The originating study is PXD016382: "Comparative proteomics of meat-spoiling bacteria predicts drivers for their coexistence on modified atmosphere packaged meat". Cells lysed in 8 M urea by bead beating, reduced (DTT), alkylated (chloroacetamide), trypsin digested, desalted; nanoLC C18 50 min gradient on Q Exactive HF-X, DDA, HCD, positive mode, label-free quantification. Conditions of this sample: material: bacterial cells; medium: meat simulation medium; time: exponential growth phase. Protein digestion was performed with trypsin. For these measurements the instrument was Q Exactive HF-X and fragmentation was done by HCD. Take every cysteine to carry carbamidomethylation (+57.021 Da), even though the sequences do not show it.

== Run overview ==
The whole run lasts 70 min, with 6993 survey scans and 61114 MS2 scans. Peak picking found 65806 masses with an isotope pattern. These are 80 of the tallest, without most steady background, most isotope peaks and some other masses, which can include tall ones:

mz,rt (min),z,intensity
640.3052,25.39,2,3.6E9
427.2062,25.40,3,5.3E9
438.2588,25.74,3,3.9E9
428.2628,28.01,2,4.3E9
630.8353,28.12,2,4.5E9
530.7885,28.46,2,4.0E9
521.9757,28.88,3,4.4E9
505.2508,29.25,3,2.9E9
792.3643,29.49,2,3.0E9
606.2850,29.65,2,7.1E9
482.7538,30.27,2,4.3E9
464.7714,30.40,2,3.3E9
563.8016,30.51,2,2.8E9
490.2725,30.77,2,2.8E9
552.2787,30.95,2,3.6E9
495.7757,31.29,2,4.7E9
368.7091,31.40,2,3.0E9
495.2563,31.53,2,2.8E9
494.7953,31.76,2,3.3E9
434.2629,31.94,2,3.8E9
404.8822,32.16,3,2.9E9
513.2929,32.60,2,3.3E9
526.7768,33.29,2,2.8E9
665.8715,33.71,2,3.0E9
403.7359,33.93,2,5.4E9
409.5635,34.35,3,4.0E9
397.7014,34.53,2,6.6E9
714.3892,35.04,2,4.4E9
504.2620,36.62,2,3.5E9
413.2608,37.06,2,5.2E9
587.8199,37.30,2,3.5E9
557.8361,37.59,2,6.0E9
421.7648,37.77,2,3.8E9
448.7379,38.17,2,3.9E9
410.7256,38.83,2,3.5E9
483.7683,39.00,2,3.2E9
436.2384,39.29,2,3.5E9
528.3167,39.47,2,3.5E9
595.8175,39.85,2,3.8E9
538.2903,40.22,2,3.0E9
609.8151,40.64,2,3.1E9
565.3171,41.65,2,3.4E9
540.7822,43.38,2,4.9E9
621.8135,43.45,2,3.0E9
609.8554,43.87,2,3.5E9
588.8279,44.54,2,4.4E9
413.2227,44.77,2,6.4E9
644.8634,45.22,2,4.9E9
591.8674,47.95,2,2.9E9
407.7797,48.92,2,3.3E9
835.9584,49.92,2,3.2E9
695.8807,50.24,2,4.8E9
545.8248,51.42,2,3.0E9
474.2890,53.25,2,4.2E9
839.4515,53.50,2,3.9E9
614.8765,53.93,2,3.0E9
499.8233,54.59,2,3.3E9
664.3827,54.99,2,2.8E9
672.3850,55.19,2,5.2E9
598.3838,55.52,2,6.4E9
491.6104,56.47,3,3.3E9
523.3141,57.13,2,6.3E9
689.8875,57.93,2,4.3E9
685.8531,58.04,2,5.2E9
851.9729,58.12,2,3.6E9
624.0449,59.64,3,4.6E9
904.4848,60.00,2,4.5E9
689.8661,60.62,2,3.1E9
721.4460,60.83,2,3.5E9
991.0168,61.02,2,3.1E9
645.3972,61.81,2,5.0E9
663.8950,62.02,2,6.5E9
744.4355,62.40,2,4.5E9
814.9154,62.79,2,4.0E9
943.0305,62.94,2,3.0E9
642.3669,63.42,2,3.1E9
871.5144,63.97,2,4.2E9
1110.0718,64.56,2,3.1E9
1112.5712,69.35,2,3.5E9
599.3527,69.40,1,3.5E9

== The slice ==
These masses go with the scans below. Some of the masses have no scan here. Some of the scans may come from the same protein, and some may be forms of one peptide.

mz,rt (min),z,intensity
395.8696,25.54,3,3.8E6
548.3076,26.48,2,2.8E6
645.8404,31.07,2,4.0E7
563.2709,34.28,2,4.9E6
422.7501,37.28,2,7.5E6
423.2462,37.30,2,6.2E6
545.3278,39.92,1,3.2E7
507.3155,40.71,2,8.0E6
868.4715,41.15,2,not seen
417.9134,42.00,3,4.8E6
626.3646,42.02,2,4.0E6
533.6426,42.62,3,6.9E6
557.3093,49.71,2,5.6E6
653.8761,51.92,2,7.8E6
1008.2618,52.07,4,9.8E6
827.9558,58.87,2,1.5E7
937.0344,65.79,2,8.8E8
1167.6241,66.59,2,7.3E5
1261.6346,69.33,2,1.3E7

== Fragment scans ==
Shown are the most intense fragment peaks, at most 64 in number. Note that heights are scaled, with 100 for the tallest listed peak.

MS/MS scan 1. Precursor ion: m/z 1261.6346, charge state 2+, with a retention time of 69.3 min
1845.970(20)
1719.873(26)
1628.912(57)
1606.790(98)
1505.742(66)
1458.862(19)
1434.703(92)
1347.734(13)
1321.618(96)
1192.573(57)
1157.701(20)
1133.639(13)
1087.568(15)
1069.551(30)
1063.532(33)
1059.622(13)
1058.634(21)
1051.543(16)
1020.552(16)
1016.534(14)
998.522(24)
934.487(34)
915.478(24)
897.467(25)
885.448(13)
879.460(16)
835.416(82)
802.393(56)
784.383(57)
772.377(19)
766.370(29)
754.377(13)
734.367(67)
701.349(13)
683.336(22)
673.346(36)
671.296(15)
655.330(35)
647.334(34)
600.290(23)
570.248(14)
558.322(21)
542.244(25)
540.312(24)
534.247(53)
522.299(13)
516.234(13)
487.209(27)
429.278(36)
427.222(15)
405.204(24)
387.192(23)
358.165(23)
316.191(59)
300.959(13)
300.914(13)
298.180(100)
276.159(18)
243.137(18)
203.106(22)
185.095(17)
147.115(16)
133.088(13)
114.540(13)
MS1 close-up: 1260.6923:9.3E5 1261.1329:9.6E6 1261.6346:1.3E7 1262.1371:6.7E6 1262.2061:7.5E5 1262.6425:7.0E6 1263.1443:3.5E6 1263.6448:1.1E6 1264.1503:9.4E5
Best candidate: TTILEDEITALEEEVTSLEEEK via the M+1 peak
ID confidence: very strong
Source protein: Adhesin domain-containing protein (CKN69_00425, A0A7Z8G5Q1)
Ion assignments: 147.12 (y1) | 185.10 (b2-H2O) | 203.11 (b2) | 243.14 (LE internal) | 276.16 (y2) | 298.18 (b3-H2O) | 316.19 (b3) | 358.17 (LED internal) | 387.19 (y3-H2O) | 405.20 (y3) | 429.28 (b4) | 487.21 (LEDE internal) | 516.23 (y4-H2O) | 534.25 (y4) | 540.31 (b5-H2O) | 558.32 (b5) | 647.33 (y5) | 673.35 (b6) | 734.37 (y6) | 784.38 (b7-H2O) | 802.39 (b7) | 835.42 (y7) | 897.47 (b8-H2O) | 915.48 (b8) | 934.49 (y8) | 998.52 (b9-H2O) | 1016.53 (b9) | 1063.53 (y9) | 1069.55 (b10-H2O) | 1087.57 (b10) | 1192.57 (y10) | 1321.62 (y11) | 1434.70 (y12) | 1505.74 (y13) | 1606.79 (y14) | 1719.87 (y15)

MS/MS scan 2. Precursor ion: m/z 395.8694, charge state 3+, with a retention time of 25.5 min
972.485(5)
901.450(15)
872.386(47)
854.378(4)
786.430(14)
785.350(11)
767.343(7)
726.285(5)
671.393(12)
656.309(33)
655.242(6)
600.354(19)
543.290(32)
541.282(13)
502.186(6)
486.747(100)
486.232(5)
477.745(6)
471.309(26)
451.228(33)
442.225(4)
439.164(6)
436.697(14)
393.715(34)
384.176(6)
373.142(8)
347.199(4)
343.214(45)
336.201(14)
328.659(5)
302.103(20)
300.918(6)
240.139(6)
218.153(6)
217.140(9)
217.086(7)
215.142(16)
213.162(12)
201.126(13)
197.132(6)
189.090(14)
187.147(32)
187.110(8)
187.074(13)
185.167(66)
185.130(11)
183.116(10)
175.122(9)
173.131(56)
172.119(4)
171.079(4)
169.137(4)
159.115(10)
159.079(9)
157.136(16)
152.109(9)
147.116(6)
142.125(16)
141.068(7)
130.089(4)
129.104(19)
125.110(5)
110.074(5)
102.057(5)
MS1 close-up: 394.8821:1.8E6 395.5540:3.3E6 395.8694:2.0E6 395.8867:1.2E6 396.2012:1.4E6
Best candidate: LTVSEN[Deamidated]GHEAK
ID confidence: very strong
Source protein: GP-PDE domain-containing protein (CKN69_04095, A0A7Z8D105)
Ion assignments: 102.06 (imm. E) | 110.07 (imm. H) | 129.10 (y1-H2O) | 130.09 (y1-NH3) | 147.12 (y1) | 187.15 (a2) | 197.13 (b2-H2O) | 201.13 (y2-NH3) | 215.14 (b2) | 218.15 (y2) | 302.10 (EN[Deamidated]G internal) | 328.66 (y6²⁺) | 347.20 (y3) | 384.18 (y7-H2O²⁺) | 436.70 (y8²⁺) | 439.16 (EN[Deamidated]GH internal) | 486.23 (y9²⁺) | 541.28 (y5) | 656.31 (y6) | 767.34 (y7-H2O) | 785.35 (y7) | 854.38 (y8-H2O) | 872.39 (y8)

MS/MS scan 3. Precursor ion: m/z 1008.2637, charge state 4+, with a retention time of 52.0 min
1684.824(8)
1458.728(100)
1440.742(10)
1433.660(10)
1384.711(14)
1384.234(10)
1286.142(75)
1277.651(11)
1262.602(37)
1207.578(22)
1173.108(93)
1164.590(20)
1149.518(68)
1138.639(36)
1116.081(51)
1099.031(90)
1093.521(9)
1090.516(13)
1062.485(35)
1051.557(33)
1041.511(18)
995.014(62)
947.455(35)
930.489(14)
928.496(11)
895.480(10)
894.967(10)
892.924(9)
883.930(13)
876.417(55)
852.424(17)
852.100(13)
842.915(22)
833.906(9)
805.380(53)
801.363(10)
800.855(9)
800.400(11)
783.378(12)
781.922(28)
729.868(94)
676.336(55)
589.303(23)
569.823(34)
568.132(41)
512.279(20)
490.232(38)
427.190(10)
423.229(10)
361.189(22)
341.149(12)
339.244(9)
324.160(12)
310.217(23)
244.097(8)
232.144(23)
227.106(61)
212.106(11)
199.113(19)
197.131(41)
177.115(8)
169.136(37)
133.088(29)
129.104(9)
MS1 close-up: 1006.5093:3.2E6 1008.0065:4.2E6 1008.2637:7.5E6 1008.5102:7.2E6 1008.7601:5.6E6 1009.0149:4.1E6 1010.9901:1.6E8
Best candidate: KDQSNVQKPIPPTEPEAEIENPEPVLSDAAESVEEGR via the M+1 peak
ID confidence: very strong
Source protein: Adhesin domain-containing protein (CKN69_00425, A0A7Z8G5Q1)
Ion assignments: 169.14 (PV-CO internal) | 197.13 (PV internal) | 212.11 (NP internal) | 227.11 (b2-NH3) | 232.14 (y2) | 244.10 (DQ internal) | 310.22 (PVL internal) | 324.16 (PEP internal) | 339.24 (KPI internal) | 341.15 (ENP internal) | 361.19 (y3) | 423.23 (PEPV internal) | 427.19 (EPEA internal) | 490.23 (y4) | 512.28 (PVLSD internal) | 569.82 (b10²⁺) | 589.30 (y5) | 676.34 (y6) | 729.87 (y14²⁺) | 781.92 (b14²⁺) | 783.38 (b7-NH3) | 800.40 (b7) | 805.38 (y7) | 833.91 (y16-H2O²⁺) | 842.92 (y16²⁺) | 876.42 (y8) | 894.97 (b16²⁺) | 928.50 (b8) | 930.49 (b17²⁺) | 947.46 (y9) | 995.01 (b18²⁺) | 1051.56 (b19²⁺) | 1062.49 (y10) | 1116.08 (b20²⁺) | 1138.64 (b10) | 1149.52 (y11) | 1164.59 (b21-NH3²⁺) | 1173.11 (b21²⁺) | 1262.60 (y12) | 1286.14 (b23²⁺) | 1440.74 (b26²⁺) | 1458.73 (y14) | 1684.82 (y16)

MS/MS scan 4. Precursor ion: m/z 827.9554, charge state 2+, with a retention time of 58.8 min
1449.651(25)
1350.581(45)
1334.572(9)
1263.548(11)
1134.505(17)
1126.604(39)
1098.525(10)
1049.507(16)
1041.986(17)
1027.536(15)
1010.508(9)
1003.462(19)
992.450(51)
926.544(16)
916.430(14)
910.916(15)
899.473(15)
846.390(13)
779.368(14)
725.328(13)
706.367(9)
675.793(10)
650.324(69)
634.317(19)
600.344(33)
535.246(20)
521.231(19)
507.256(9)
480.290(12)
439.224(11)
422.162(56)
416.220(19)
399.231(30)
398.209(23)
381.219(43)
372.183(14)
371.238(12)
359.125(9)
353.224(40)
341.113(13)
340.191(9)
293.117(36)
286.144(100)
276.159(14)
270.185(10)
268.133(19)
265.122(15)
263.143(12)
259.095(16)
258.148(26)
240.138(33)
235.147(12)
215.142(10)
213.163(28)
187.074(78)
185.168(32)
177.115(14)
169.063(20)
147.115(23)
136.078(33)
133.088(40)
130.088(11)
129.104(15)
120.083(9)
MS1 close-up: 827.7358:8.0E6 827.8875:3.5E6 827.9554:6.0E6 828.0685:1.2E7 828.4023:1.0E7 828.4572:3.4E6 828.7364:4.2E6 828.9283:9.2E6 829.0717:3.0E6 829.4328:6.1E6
Best candidate: ISNTIVQSLNQYFK
ID confidence: strong
Source protein: N-acetylmuramoyl-L-alanine amidase (MX635_05685, A0AAW8R8W1)
Ion assignments: 120.08 (imm. F) | 129.10 (y1-H2O) | 130.09 (y1-NH3) | 136.08 (imm. Y) | 147.12 (y1) | 398.21 (b4-H2O) | 416.22 (b4) | 899.47 (y7) | 1010.51 (y8-NH3) | 1027.54 (y8) | 1126.60 (y9)

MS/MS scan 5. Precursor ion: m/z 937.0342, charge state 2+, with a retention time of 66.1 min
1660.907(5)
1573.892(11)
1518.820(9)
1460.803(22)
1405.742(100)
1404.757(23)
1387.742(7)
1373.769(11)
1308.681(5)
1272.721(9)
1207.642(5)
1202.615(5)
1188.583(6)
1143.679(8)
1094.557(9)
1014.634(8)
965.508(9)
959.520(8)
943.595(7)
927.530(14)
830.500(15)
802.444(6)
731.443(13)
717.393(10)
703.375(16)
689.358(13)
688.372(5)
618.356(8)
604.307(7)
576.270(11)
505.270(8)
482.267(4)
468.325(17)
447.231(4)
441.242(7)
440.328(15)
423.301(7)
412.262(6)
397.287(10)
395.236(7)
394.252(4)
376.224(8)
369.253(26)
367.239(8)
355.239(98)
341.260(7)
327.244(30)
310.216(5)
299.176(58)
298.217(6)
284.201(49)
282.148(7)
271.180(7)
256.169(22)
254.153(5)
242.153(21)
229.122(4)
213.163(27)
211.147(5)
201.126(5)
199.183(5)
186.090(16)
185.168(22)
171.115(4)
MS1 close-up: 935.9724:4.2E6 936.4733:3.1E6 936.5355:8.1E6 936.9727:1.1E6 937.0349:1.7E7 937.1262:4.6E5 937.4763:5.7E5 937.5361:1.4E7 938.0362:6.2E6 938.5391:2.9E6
Best candidate: QGIISTEEALVLLESAAK via the M+1 peak
ID confidence: very strong
Source protein: Adhesin domain-containing protein (CKN69_00425, A0A7Z8G5Q1)
Ion assignments: 186.09 (b2) | 201.13 (y2-NH3) | 271.18 (a3) | 282.15 (b3-NH3) | 284.20 (GII internal) | 299.18 (b3) | 376.22 (y4) | 394.25 (b4-H2O) | 395.24 (b4-NH3) | 397.29 (ALVL internal) | 412.26 (b4) | 482.27 (b5-NH3) | 505.27 (y5) | 618.36 (y6) | 731.44 (y7) | 927.53 (parent-H2O²⁺) | 943.60 (y9) | 1014.63 (y10) | 1143.68 (y11) | 1272.72 (y12) | 1373.77 (y13) | 1460.80 (y14) | 1573.89 (y15)

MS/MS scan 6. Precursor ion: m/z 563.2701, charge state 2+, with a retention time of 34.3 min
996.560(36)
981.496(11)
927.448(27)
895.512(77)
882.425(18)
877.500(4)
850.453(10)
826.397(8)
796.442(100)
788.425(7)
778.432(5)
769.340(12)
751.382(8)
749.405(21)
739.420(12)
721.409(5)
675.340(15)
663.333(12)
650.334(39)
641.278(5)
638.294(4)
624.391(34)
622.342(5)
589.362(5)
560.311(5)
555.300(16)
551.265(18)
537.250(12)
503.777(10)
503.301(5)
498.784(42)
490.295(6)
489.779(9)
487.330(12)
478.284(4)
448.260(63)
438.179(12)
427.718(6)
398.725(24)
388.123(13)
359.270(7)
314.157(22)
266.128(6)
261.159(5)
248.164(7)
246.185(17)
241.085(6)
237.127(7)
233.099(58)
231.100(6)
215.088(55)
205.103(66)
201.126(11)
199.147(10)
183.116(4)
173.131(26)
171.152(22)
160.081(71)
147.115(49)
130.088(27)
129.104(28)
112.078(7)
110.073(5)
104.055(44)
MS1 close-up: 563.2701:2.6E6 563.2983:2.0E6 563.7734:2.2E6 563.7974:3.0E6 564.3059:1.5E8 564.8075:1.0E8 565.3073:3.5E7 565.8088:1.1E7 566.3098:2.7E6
Best candidate: EEM[Oxidation]MVIETK
ID confidence: moderate
Competing matches: EEMM[Oxidation]VIETK - very weak
These differ only in where the modification sits.
Source protein: Adhesin domain-containing protein (CKN69_00425, A0A7Z8G5Q1)
Ion assignments (top candidate): 104.06 (imm. M) | 130.09 (y1-NH3) | 147.12 (y1) | 231.10 (a2) | 241.09 (b2-H2O) | 248.16 (y2) | 388.12 (b3-H2O) | 490.30 (y4) | 589.36 (y5)

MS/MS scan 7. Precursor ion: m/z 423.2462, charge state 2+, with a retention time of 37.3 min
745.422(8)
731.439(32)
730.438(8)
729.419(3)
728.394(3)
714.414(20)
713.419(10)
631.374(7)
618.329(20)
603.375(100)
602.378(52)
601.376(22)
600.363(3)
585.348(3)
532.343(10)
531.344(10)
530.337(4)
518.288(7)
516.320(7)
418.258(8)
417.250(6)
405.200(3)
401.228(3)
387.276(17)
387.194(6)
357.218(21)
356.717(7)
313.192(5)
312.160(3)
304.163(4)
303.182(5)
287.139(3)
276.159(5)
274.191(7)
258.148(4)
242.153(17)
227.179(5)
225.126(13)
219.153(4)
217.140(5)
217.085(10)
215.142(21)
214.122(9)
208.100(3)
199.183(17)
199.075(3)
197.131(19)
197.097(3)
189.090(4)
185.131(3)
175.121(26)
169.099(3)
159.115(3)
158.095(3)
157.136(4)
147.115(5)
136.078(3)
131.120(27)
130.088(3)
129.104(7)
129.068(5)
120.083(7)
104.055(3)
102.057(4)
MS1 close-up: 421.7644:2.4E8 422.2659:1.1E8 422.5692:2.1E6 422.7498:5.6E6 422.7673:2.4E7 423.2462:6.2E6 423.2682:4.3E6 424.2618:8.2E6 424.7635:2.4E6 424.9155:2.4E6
Best candidate: VNILEEK via the M+1 peak
ID confidence: strong
Source protein: N-acetylmuramoyl-L-alanine amidase (MX635_05685, A0AAW8R8W1)
Ion assignments: 102.06 (imm. E) | 129.10 (y1-H2O) | 130.09 (y1-NH3) | 147.12 (y1) | 197.10 (b2-NH3) | 214.12 (b2) | 258.15 (y2-H2O) | 276.16 (y2) | 387.19 (y3-H2O) | 405.20 (y3) | 518.29 (y4) | 631.37 (y5) | 728.39 (y6-NH3) | 745.42 (y6)

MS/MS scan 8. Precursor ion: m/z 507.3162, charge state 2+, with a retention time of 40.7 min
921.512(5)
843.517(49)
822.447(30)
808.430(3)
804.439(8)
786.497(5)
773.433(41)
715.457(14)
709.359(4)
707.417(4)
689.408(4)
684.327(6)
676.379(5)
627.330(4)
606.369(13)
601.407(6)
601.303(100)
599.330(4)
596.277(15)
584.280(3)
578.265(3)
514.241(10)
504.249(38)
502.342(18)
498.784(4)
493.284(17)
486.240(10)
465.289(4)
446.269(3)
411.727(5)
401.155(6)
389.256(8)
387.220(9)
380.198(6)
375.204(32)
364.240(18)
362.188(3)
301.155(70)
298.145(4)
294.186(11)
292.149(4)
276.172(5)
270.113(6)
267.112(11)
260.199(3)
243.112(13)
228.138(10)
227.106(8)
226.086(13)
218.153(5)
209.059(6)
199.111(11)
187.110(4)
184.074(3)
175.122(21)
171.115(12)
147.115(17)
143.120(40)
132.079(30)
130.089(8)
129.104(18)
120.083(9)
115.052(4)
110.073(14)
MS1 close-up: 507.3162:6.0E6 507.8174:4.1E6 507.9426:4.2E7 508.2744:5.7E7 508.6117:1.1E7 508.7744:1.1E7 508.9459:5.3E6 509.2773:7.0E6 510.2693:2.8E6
Best candidate: AVGANVILTR
ID confidence: very strong
Source protein: N-acetylmuramoyl-L-alanine amidase (MX635_05685, A0AAW8R8W1)
Ion assignments: 143.12 (a2) | 171.12 (b2) | 175.12 (y1) | 228.14 (b3) | 243.11 (GAN internal) | 276.17 (y2) | 389.26 (y3) | 502.34 (y4) | 601.41 (y5) | 715.46 (y6) | 786.50 (y7) | 843.52 (y8)
Likely co-fragmented peptide: LLHELTDVPEAER, 3+, precursor 507.94. Ions: 364.24 (b3) | 375.20 (y3) | 493.28 (b4) | 504.25 (y4) | 601.30 (y5) | 606.37 (b5) | 707.42 (b6) | 822.45 (b7) | 921.51 (b8)

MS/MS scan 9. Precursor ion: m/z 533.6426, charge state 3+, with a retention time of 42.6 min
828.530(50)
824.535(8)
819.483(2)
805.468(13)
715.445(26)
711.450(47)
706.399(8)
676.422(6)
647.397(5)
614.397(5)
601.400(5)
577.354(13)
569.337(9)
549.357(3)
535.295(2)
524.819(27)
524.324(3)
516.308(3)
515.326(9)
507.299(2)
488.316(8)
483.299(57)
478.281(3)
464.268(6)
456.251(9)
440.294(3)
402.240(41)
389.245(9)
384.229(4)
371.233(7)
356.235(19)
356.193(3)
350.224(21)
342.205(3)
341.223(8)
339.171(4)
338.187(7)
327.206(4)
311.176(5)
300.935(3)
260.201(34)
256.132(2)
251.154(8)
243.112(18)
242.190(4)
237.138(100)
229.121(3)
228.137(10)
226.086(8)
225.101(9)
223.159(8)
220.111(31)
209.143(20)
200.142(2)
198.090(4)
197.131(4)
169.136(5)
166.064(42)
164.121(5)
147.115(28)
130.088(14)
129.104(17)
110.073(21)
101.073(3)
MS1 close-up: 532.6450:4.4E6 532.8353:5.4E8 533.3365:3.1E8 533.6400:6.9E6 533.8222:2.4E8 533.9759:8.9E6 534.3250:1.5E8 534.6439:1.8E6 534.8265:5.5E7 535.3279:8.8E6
Best candidate: no confident match

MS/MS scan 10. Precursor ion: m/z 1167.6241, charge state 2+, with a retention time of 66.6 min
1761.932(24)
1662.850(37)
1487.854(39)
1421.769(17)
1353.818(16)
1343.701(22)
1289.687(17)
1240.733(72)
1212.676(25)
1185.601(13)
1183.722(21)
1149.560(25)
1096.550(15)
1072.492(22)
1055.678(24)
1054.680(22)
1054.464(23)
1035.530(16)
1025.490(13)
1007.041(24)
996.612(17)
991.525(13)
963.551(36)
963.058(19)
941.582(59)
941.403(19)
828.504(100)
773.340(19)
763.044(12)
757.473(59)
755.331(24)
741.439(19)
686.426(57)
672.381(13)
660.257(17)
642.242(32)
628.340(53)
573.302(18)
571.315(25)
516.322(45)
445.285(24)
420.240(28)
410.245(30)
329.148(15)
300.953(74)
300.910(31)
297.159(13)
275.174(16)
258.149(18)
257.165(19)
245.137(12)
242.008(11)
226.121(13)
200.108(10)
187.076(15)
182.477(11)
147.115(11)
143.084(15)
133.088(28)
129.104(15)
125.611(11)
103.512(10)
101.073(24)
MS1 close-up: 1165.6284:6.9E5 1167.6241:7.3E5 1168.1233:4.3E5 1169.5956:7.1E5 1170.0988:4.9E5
Best candidate: APQLYVGYVMPFNLIGPPETK
ID confidence: strong
Source protein: GP-PDE domain-containing protein (CKN69_04095, A0A7Z8D105)
Ion assignments: 101.07 (imm. Q) | 129.10 (y1-H2O) | 147.12 (y1) | 297.16 (b3) | 410.25 (b4) | 571.32 (y5) | 573.30 (b5) | 628.34 (y6) | 672.38 (b6) | 991.53 (b9) | 1212.68 (y11) | 1343.70 (y12) | 1662.85 (y15) | 1761.93 (y16)

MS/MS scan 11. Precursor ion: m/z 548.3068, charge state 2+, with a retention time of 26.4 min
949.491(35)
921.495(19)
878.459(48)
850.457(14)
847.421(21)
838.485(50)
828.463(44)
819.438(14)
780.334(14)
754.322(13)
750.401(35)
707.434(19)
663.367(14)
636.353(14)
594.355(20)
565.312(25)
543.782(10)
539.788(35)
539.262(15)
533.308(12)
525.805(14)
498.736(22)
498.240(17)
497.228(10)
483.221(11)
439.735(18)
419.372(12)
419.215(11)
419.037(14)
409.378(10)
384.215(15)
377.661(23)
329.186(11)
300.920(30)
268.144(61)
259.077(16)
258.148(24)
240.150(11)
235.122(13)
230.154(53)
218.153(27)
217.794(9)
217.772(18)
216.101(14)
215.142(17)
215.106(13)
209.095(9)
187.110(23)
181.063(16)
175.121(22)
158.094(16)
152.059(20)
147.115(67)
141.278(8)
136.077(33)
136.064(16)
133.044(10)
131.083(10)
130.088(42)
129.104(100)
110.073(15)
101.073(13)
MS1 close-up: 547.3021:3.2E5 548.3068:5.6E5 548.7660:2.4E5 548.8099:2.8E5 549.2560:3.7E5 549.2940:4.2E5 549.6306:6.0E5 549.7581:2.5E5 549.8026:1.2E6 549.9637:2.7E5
Best candidate: [Gln->pyro-Glu]-QRPAISNQAK
ID confidence: moderate
Source protein: N-acetylmuramoyl-L-alanine amidase (MX635_05685, A0AAW8R8W1), if the peptide is right
Ion assignments: 101.07 (imm. Q) | 129.10 (y1-H2O) | 130.09 (y1-NH3) | 147.12 (y1) | 218.15 (y2) | 240.15 (a2) | 268.14 (b2) | 329.19 (y3-NH3) | 419.22 (b4-NH3) | 439.74 (b8²⁺) | 539.79 (parent-NH3²⁺) | 636.35 (b6) | 750.40 (b7) | 828.46 (y8) | 878.46 (b8) | 949.49 (b9)

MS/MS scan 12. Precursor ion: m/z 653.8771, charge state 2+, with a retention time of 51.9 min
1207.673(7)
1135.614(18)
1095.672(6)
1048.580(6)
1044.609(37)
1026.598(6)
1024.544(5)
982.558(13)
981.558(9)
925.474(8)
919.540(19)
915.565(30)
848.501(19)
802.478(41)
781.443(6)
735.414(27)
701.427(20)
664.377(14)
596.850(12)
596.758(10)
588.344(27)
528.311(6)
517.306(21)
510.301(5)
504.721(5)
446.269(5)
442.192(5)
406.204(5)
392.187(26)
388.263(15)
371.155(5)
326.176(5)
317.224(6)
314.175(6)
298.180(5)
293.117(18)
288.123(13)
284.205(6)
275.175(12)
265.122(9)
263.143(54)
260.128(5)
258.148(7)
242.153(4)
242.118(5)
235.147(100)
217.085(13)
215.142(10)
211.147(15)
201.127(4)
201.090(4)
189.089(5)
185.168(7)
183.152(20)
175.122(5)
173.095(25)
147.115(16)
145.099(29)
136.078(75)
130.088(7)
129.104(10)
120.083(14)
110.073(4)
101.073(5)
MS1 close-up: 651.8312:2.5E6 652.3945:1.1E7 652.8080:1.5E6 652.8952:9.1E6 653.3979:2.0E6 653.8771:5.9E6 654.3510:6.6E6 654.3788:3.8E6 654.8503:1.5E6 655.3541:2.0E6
Best candidate: VYELTLAELQK
ID confidence: very strong
Source protein: GP-PDE domain-containing protein (CKN69_04095, A0A7Z8D105)
Ion assignments: 101.07 (imm. Q) | 129.10 (y1-H2O) | 130.09 (y1-NH3) | 136.08 (imm. Y) | 147.12 (y1) | 201.09 (AE internal) | 215.14 (LT internal) | 235.15 (a2) | 242.15 (LQ internal) | 258.15 (y2-NH3) | 263.14 (b2) | 265.12 (YE-CO internal) | 275.18 (y2) | 293.12 (YE internal) | 314.18 (LAE internal) | 388.26 (y3) | 392.19 (b3) | 406.20 (YEL internal) | 517.31 (y4) | 588.34 (y5) | 701.43 (y6) | 802.48 (y7) | 915.57 (y8) | 1026.60 (y9-H2O) | 1044.61 (y9) | 1207.67 (y10)
Likely co-fragmented peptide: TASEALAFAEAVK, 2+, precursor 654.35. Ions: 173.10 (b2) | 260.13 (b3) | 317.22 (y3) | 446.27 (y4) | 664.38 (y6) | 735.41 (y7) | 848.50 (y8) | 919.54 (y9) | 1048.58 (y10) | 1135.61 (y11)

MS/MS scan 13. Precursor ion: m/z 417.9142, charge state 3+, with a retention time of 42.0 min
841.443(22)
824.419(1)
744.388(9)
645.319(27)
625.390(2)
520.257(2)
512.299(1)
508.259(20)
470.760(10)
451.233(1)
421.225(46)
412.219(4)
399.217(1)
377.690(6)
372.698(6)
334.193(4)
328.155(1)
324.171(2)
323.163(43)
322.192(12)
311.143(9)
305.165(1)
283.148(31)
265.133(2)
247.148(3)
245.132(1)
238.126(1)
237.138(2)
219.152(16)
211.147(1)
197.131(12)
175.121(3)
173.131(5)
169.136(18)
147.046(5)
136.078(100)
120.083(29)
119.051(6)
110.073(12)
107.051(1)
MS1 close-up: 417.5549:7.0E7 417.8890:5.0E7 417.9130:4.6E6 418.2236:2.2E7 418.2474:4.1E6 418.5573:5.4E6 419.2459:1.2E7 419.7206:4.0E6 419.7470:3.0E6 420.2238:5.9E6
Best candidate: SISEPLLISHR
ID confidence: strong
Source protein: GP-PDE domain-containing protein (CKN69_04095, A0A7Z8D105)
Ion assignments: 110.07 (imm. H) | 173.13 (a2) | 175.12 (y1) | 322.19 (y8³⁺) | 399.22 (y3) | 512.30 (y4) | 625.39 (y5)

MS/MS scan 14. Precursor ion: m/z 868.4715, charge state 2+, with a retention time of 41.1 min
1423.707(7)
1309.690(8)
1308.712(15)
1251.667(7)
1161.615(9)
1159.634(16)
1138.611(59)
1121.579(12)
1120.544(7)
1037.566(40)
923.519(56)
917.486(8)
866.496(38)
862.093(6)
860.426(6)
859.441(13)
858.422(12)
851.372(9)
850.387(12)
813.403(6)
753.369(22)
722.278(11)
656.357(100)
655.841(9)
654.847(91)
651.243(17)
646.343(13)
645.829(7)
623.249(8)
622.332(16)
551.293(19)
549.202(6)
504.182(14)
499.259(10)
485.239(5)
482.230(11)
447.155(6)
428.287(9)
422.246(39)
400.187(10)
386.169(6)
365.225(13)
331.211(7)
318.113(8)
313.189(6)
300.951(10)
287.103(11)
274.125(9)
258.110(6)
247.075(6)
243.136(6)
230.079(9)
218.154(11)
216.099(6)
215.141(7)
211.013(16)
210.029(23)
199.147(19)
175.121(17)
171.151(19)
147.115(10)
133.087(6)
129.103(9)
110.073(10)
Best candidate: VVNDGLTNGPLPNNGVR
ID confidence: very strong
Source protein: a variant or close relative of N-acetylmuramoyl-L-alanine amidase (MX635_05685, A0AAW8R8W1)
Ion assignments: 171.15 (a2) | 175.12 (y1) | 199.15 (b2) | 215.14 (LT internal) | 216.10 (TN internal) | 230.08 (ND internal) | 287.10 (NDG internal) | 313.19 (b3) | 331.21 (y3) | 386.17 (VNDG internal) | 400.19 (NDGL internal) | 422.25 (PLPN internal) | 485.24 (b5) | 646.34 (y13-NH3²⁺) | 654.85 (y13²⁺) | 656.36 (y6) | 813.40 (b8) | 859.44 (parent-H2O²⁺) | 866.50 (y8) | 923.52 (y9) | 1037.57 (y10) | 1121.58 (y11-NH3) | 1138.61 (y11) | 1159.63 (b12-H2O) | 1251.67 (y12) | 1308.71 (y13) | 1423.71 (y14)

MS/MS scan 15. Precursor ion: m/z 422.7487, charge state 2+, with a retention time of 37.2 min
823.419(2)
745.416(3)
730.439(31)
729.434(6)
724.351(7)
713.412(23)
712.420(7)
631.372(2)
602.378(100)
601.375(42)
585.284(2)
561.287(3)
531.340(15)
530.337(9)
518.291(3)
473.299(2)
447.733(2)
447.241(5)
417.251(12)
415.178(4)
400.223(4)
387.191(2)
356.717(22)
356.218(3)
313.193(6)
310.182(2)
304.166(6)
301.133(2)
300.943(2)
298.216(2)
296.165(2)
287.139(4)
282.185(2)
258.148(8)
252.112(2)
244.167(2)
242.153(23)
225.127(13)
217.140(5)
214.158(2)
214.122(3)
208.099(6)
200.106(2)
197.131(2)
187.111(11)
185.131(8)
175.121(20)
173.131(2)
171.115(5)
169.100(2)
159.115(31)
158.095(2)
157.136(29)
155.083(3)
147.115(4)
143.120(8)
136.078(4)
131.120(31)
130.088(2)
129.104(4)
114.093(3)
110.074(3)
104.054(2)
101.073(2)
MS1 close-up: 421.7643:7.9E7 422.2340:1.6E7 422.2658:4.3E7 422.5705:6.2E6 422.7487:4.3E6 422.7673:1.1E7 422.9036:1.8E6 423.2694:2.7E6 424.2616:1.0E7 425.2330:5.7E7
Best candidate: VNILEEK
ID confidence: strong
Source protein: N-acetylmuramoyl-L-alanine amidase (MX635_05685, A0AAW8R8W1)
Ion assignments: 129.10 (y1-H2O) | 130.09 (y1-NH3) | 147.12 (y1) | 214.12 (b2) | 258.15 (y2-H2O) | 310.18 (b3-NH3) | 387.19 (y3-H2O) | 518.29 (y4) | 631.37 (y5) | 745.42 (y6)
Likely co-fragmented peptide: ALSVAVYNHYK, 3+, precursor 422.23. Ions: 185.13 (b2) | 447.24 (y3) | 561.29 (y4) | 724.35 (y5) | 823.42 (y6)

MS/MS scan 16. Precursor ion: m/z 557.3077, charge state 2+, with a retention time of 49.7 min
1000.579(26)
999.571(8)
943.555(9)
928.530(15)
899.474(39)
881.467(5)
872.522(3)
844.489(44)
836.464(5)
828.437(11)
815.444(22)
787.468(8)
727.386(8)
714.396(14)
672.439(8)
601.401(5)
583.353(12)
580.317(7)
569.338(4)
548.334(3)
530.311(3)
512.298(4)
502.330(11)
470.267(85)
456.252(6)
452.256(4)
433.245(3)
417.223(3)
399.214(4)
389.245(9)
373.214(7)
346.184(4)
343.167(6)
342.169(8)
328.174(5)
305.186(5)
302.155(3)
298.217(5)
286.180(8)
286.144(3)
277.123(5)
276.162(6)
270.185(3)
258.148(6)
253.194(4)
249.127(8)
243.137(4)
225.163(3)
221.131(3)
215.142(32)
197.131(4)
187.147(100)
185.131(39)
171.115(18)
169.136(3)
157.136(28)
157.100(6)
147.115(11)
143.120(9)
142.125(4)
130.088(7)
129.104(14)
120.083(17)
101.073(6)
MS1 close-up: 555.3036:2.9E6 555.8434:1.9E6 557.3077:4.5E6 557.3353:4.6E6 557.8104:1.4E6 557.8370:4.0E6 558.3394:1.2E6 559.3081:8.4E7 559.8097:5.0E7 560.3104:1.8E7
Best candidate: TIATFFQSAK
ID confidence: very strong
Source protein: GP-PDE domain-containing protein (CKN69_04095, A0A7Z8D105)
Ion assignments: 101.07 (imm. Q) | 120.08 (imm. F) | 129.10 (y1-H2O) | 130.09 (y1-NH3) | 147.12 (y1) | 187.15 (a2) | 197.13 (b2-H2O) | 215.14 (b2) | 286.18 (b3) | 305.19 (y3) | 433.25 (y4) | 580.32 (y5) | 727.39 (y6) | 828.44 (y7) | 881.47 (y8-H2O) | 899.47 (y8)

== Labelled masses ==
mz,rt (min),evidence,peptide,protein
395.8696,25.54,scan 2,LTVSEN[Deamidated]GHEAK,GP-PDE domain-containing protein (A0A7Z8D105)
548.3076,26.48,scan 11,[Gln->pyro-Glu]-QRPAISNQAK (uncertain),"N-acetylmuramoyl-L-alanine amidase (A0AAW8R8W1), if the peptide is right"
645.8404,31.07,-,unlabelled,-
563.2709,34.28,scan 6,EEM[Oxidation]MVIETK (site uncertain),Adhesin domain-containing protein (A0A7Z8G5Q1)
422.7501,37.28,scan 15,VNILEEK,N-acetylmuramoyl-L-alanine amidase (A0AAW8R8W1)
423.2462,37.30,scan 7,VNILEEK via the M+1 peak,N-acetylmuramoyl-L-alanine amidase (A0AAW8R8W1)
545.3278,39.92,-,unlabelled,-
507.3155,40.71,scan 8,AVGANVILTR,N-acetylmuramoyl-L-alanine amidase (A0AAW8R8W1)
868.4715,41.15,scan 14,VVNDGLTNGPLPNNGVR,a variant or close relative of N-acetylmuramoyl-L-alanine amidase (A0AAW8R8W1)
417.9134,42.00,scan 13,SISEPLLISHR,GP-PDE domain-containing protein (A0A7Z8D105)
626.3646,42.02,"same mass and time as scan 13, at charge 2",SISEPLLISHR,GP-PDE domain-containing protein (A0A7Z8D105)
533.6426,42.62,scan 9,unlabelled,-
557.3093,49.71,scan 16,TIATFFQSAK,GP-PDE domain-containing protein (A0A7Z8D105)
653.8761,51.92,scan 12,VYELTLAELQK,GP-PDE domain-containing protein (A0A7Z8D105)
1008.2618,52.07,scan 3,KDQSNVQKPIPPTEPEAEIENPEPVLSDAAESVEEGR via the M+1 peak,Adhesin domain-containing protein (A0A7Z8G5Q1)
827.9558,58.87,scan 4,ISNTIVQSLNQYFK,N-acetylmuramoyl-L-alanine amidase (A0AAW8R8W1)
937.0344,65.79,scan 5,QGIISTEEALVLLESAAK via the M+1 peak,Adhesin domain-containing protein (A0A7Z8G5Q1)
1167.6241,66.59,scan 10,APQLYVGYVMPFNLIGPPETK,GP-PDE domain-containing protein (A0A7Z8D105)
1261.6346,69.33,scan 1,TTILEDEITALEEEVTSLEEEK via the M+1 peak,Adhesin domain-containing protein (A0A7Z8G5Q1)

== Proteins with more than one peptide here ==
- Scans 1, 3, 5 and 6: 4 peptides of Adhesin domain-containing protein (CKN69_00425, A0A7Z8G5Q1). These scans cover residues 13-30, 39-75, 126-134 and 148-169 of its 523 residues.
- Scans 2, 10, 12, 13 and 16: 5 peptides of GP-PDE domain-containing protein (CKN69_04095, A0A7Z8D105). These scans cover residues 10-19, 348-358, 414-435 and 501-521 of its 604 residues.
- Scans 4, 7, 8, 14 and 15: 4 peptides of N-acetylmuramoyl-L-alanine amidase (MX635_05685, A0AAW8R8W1) or of its close relatives. Scan 11 may belong here too.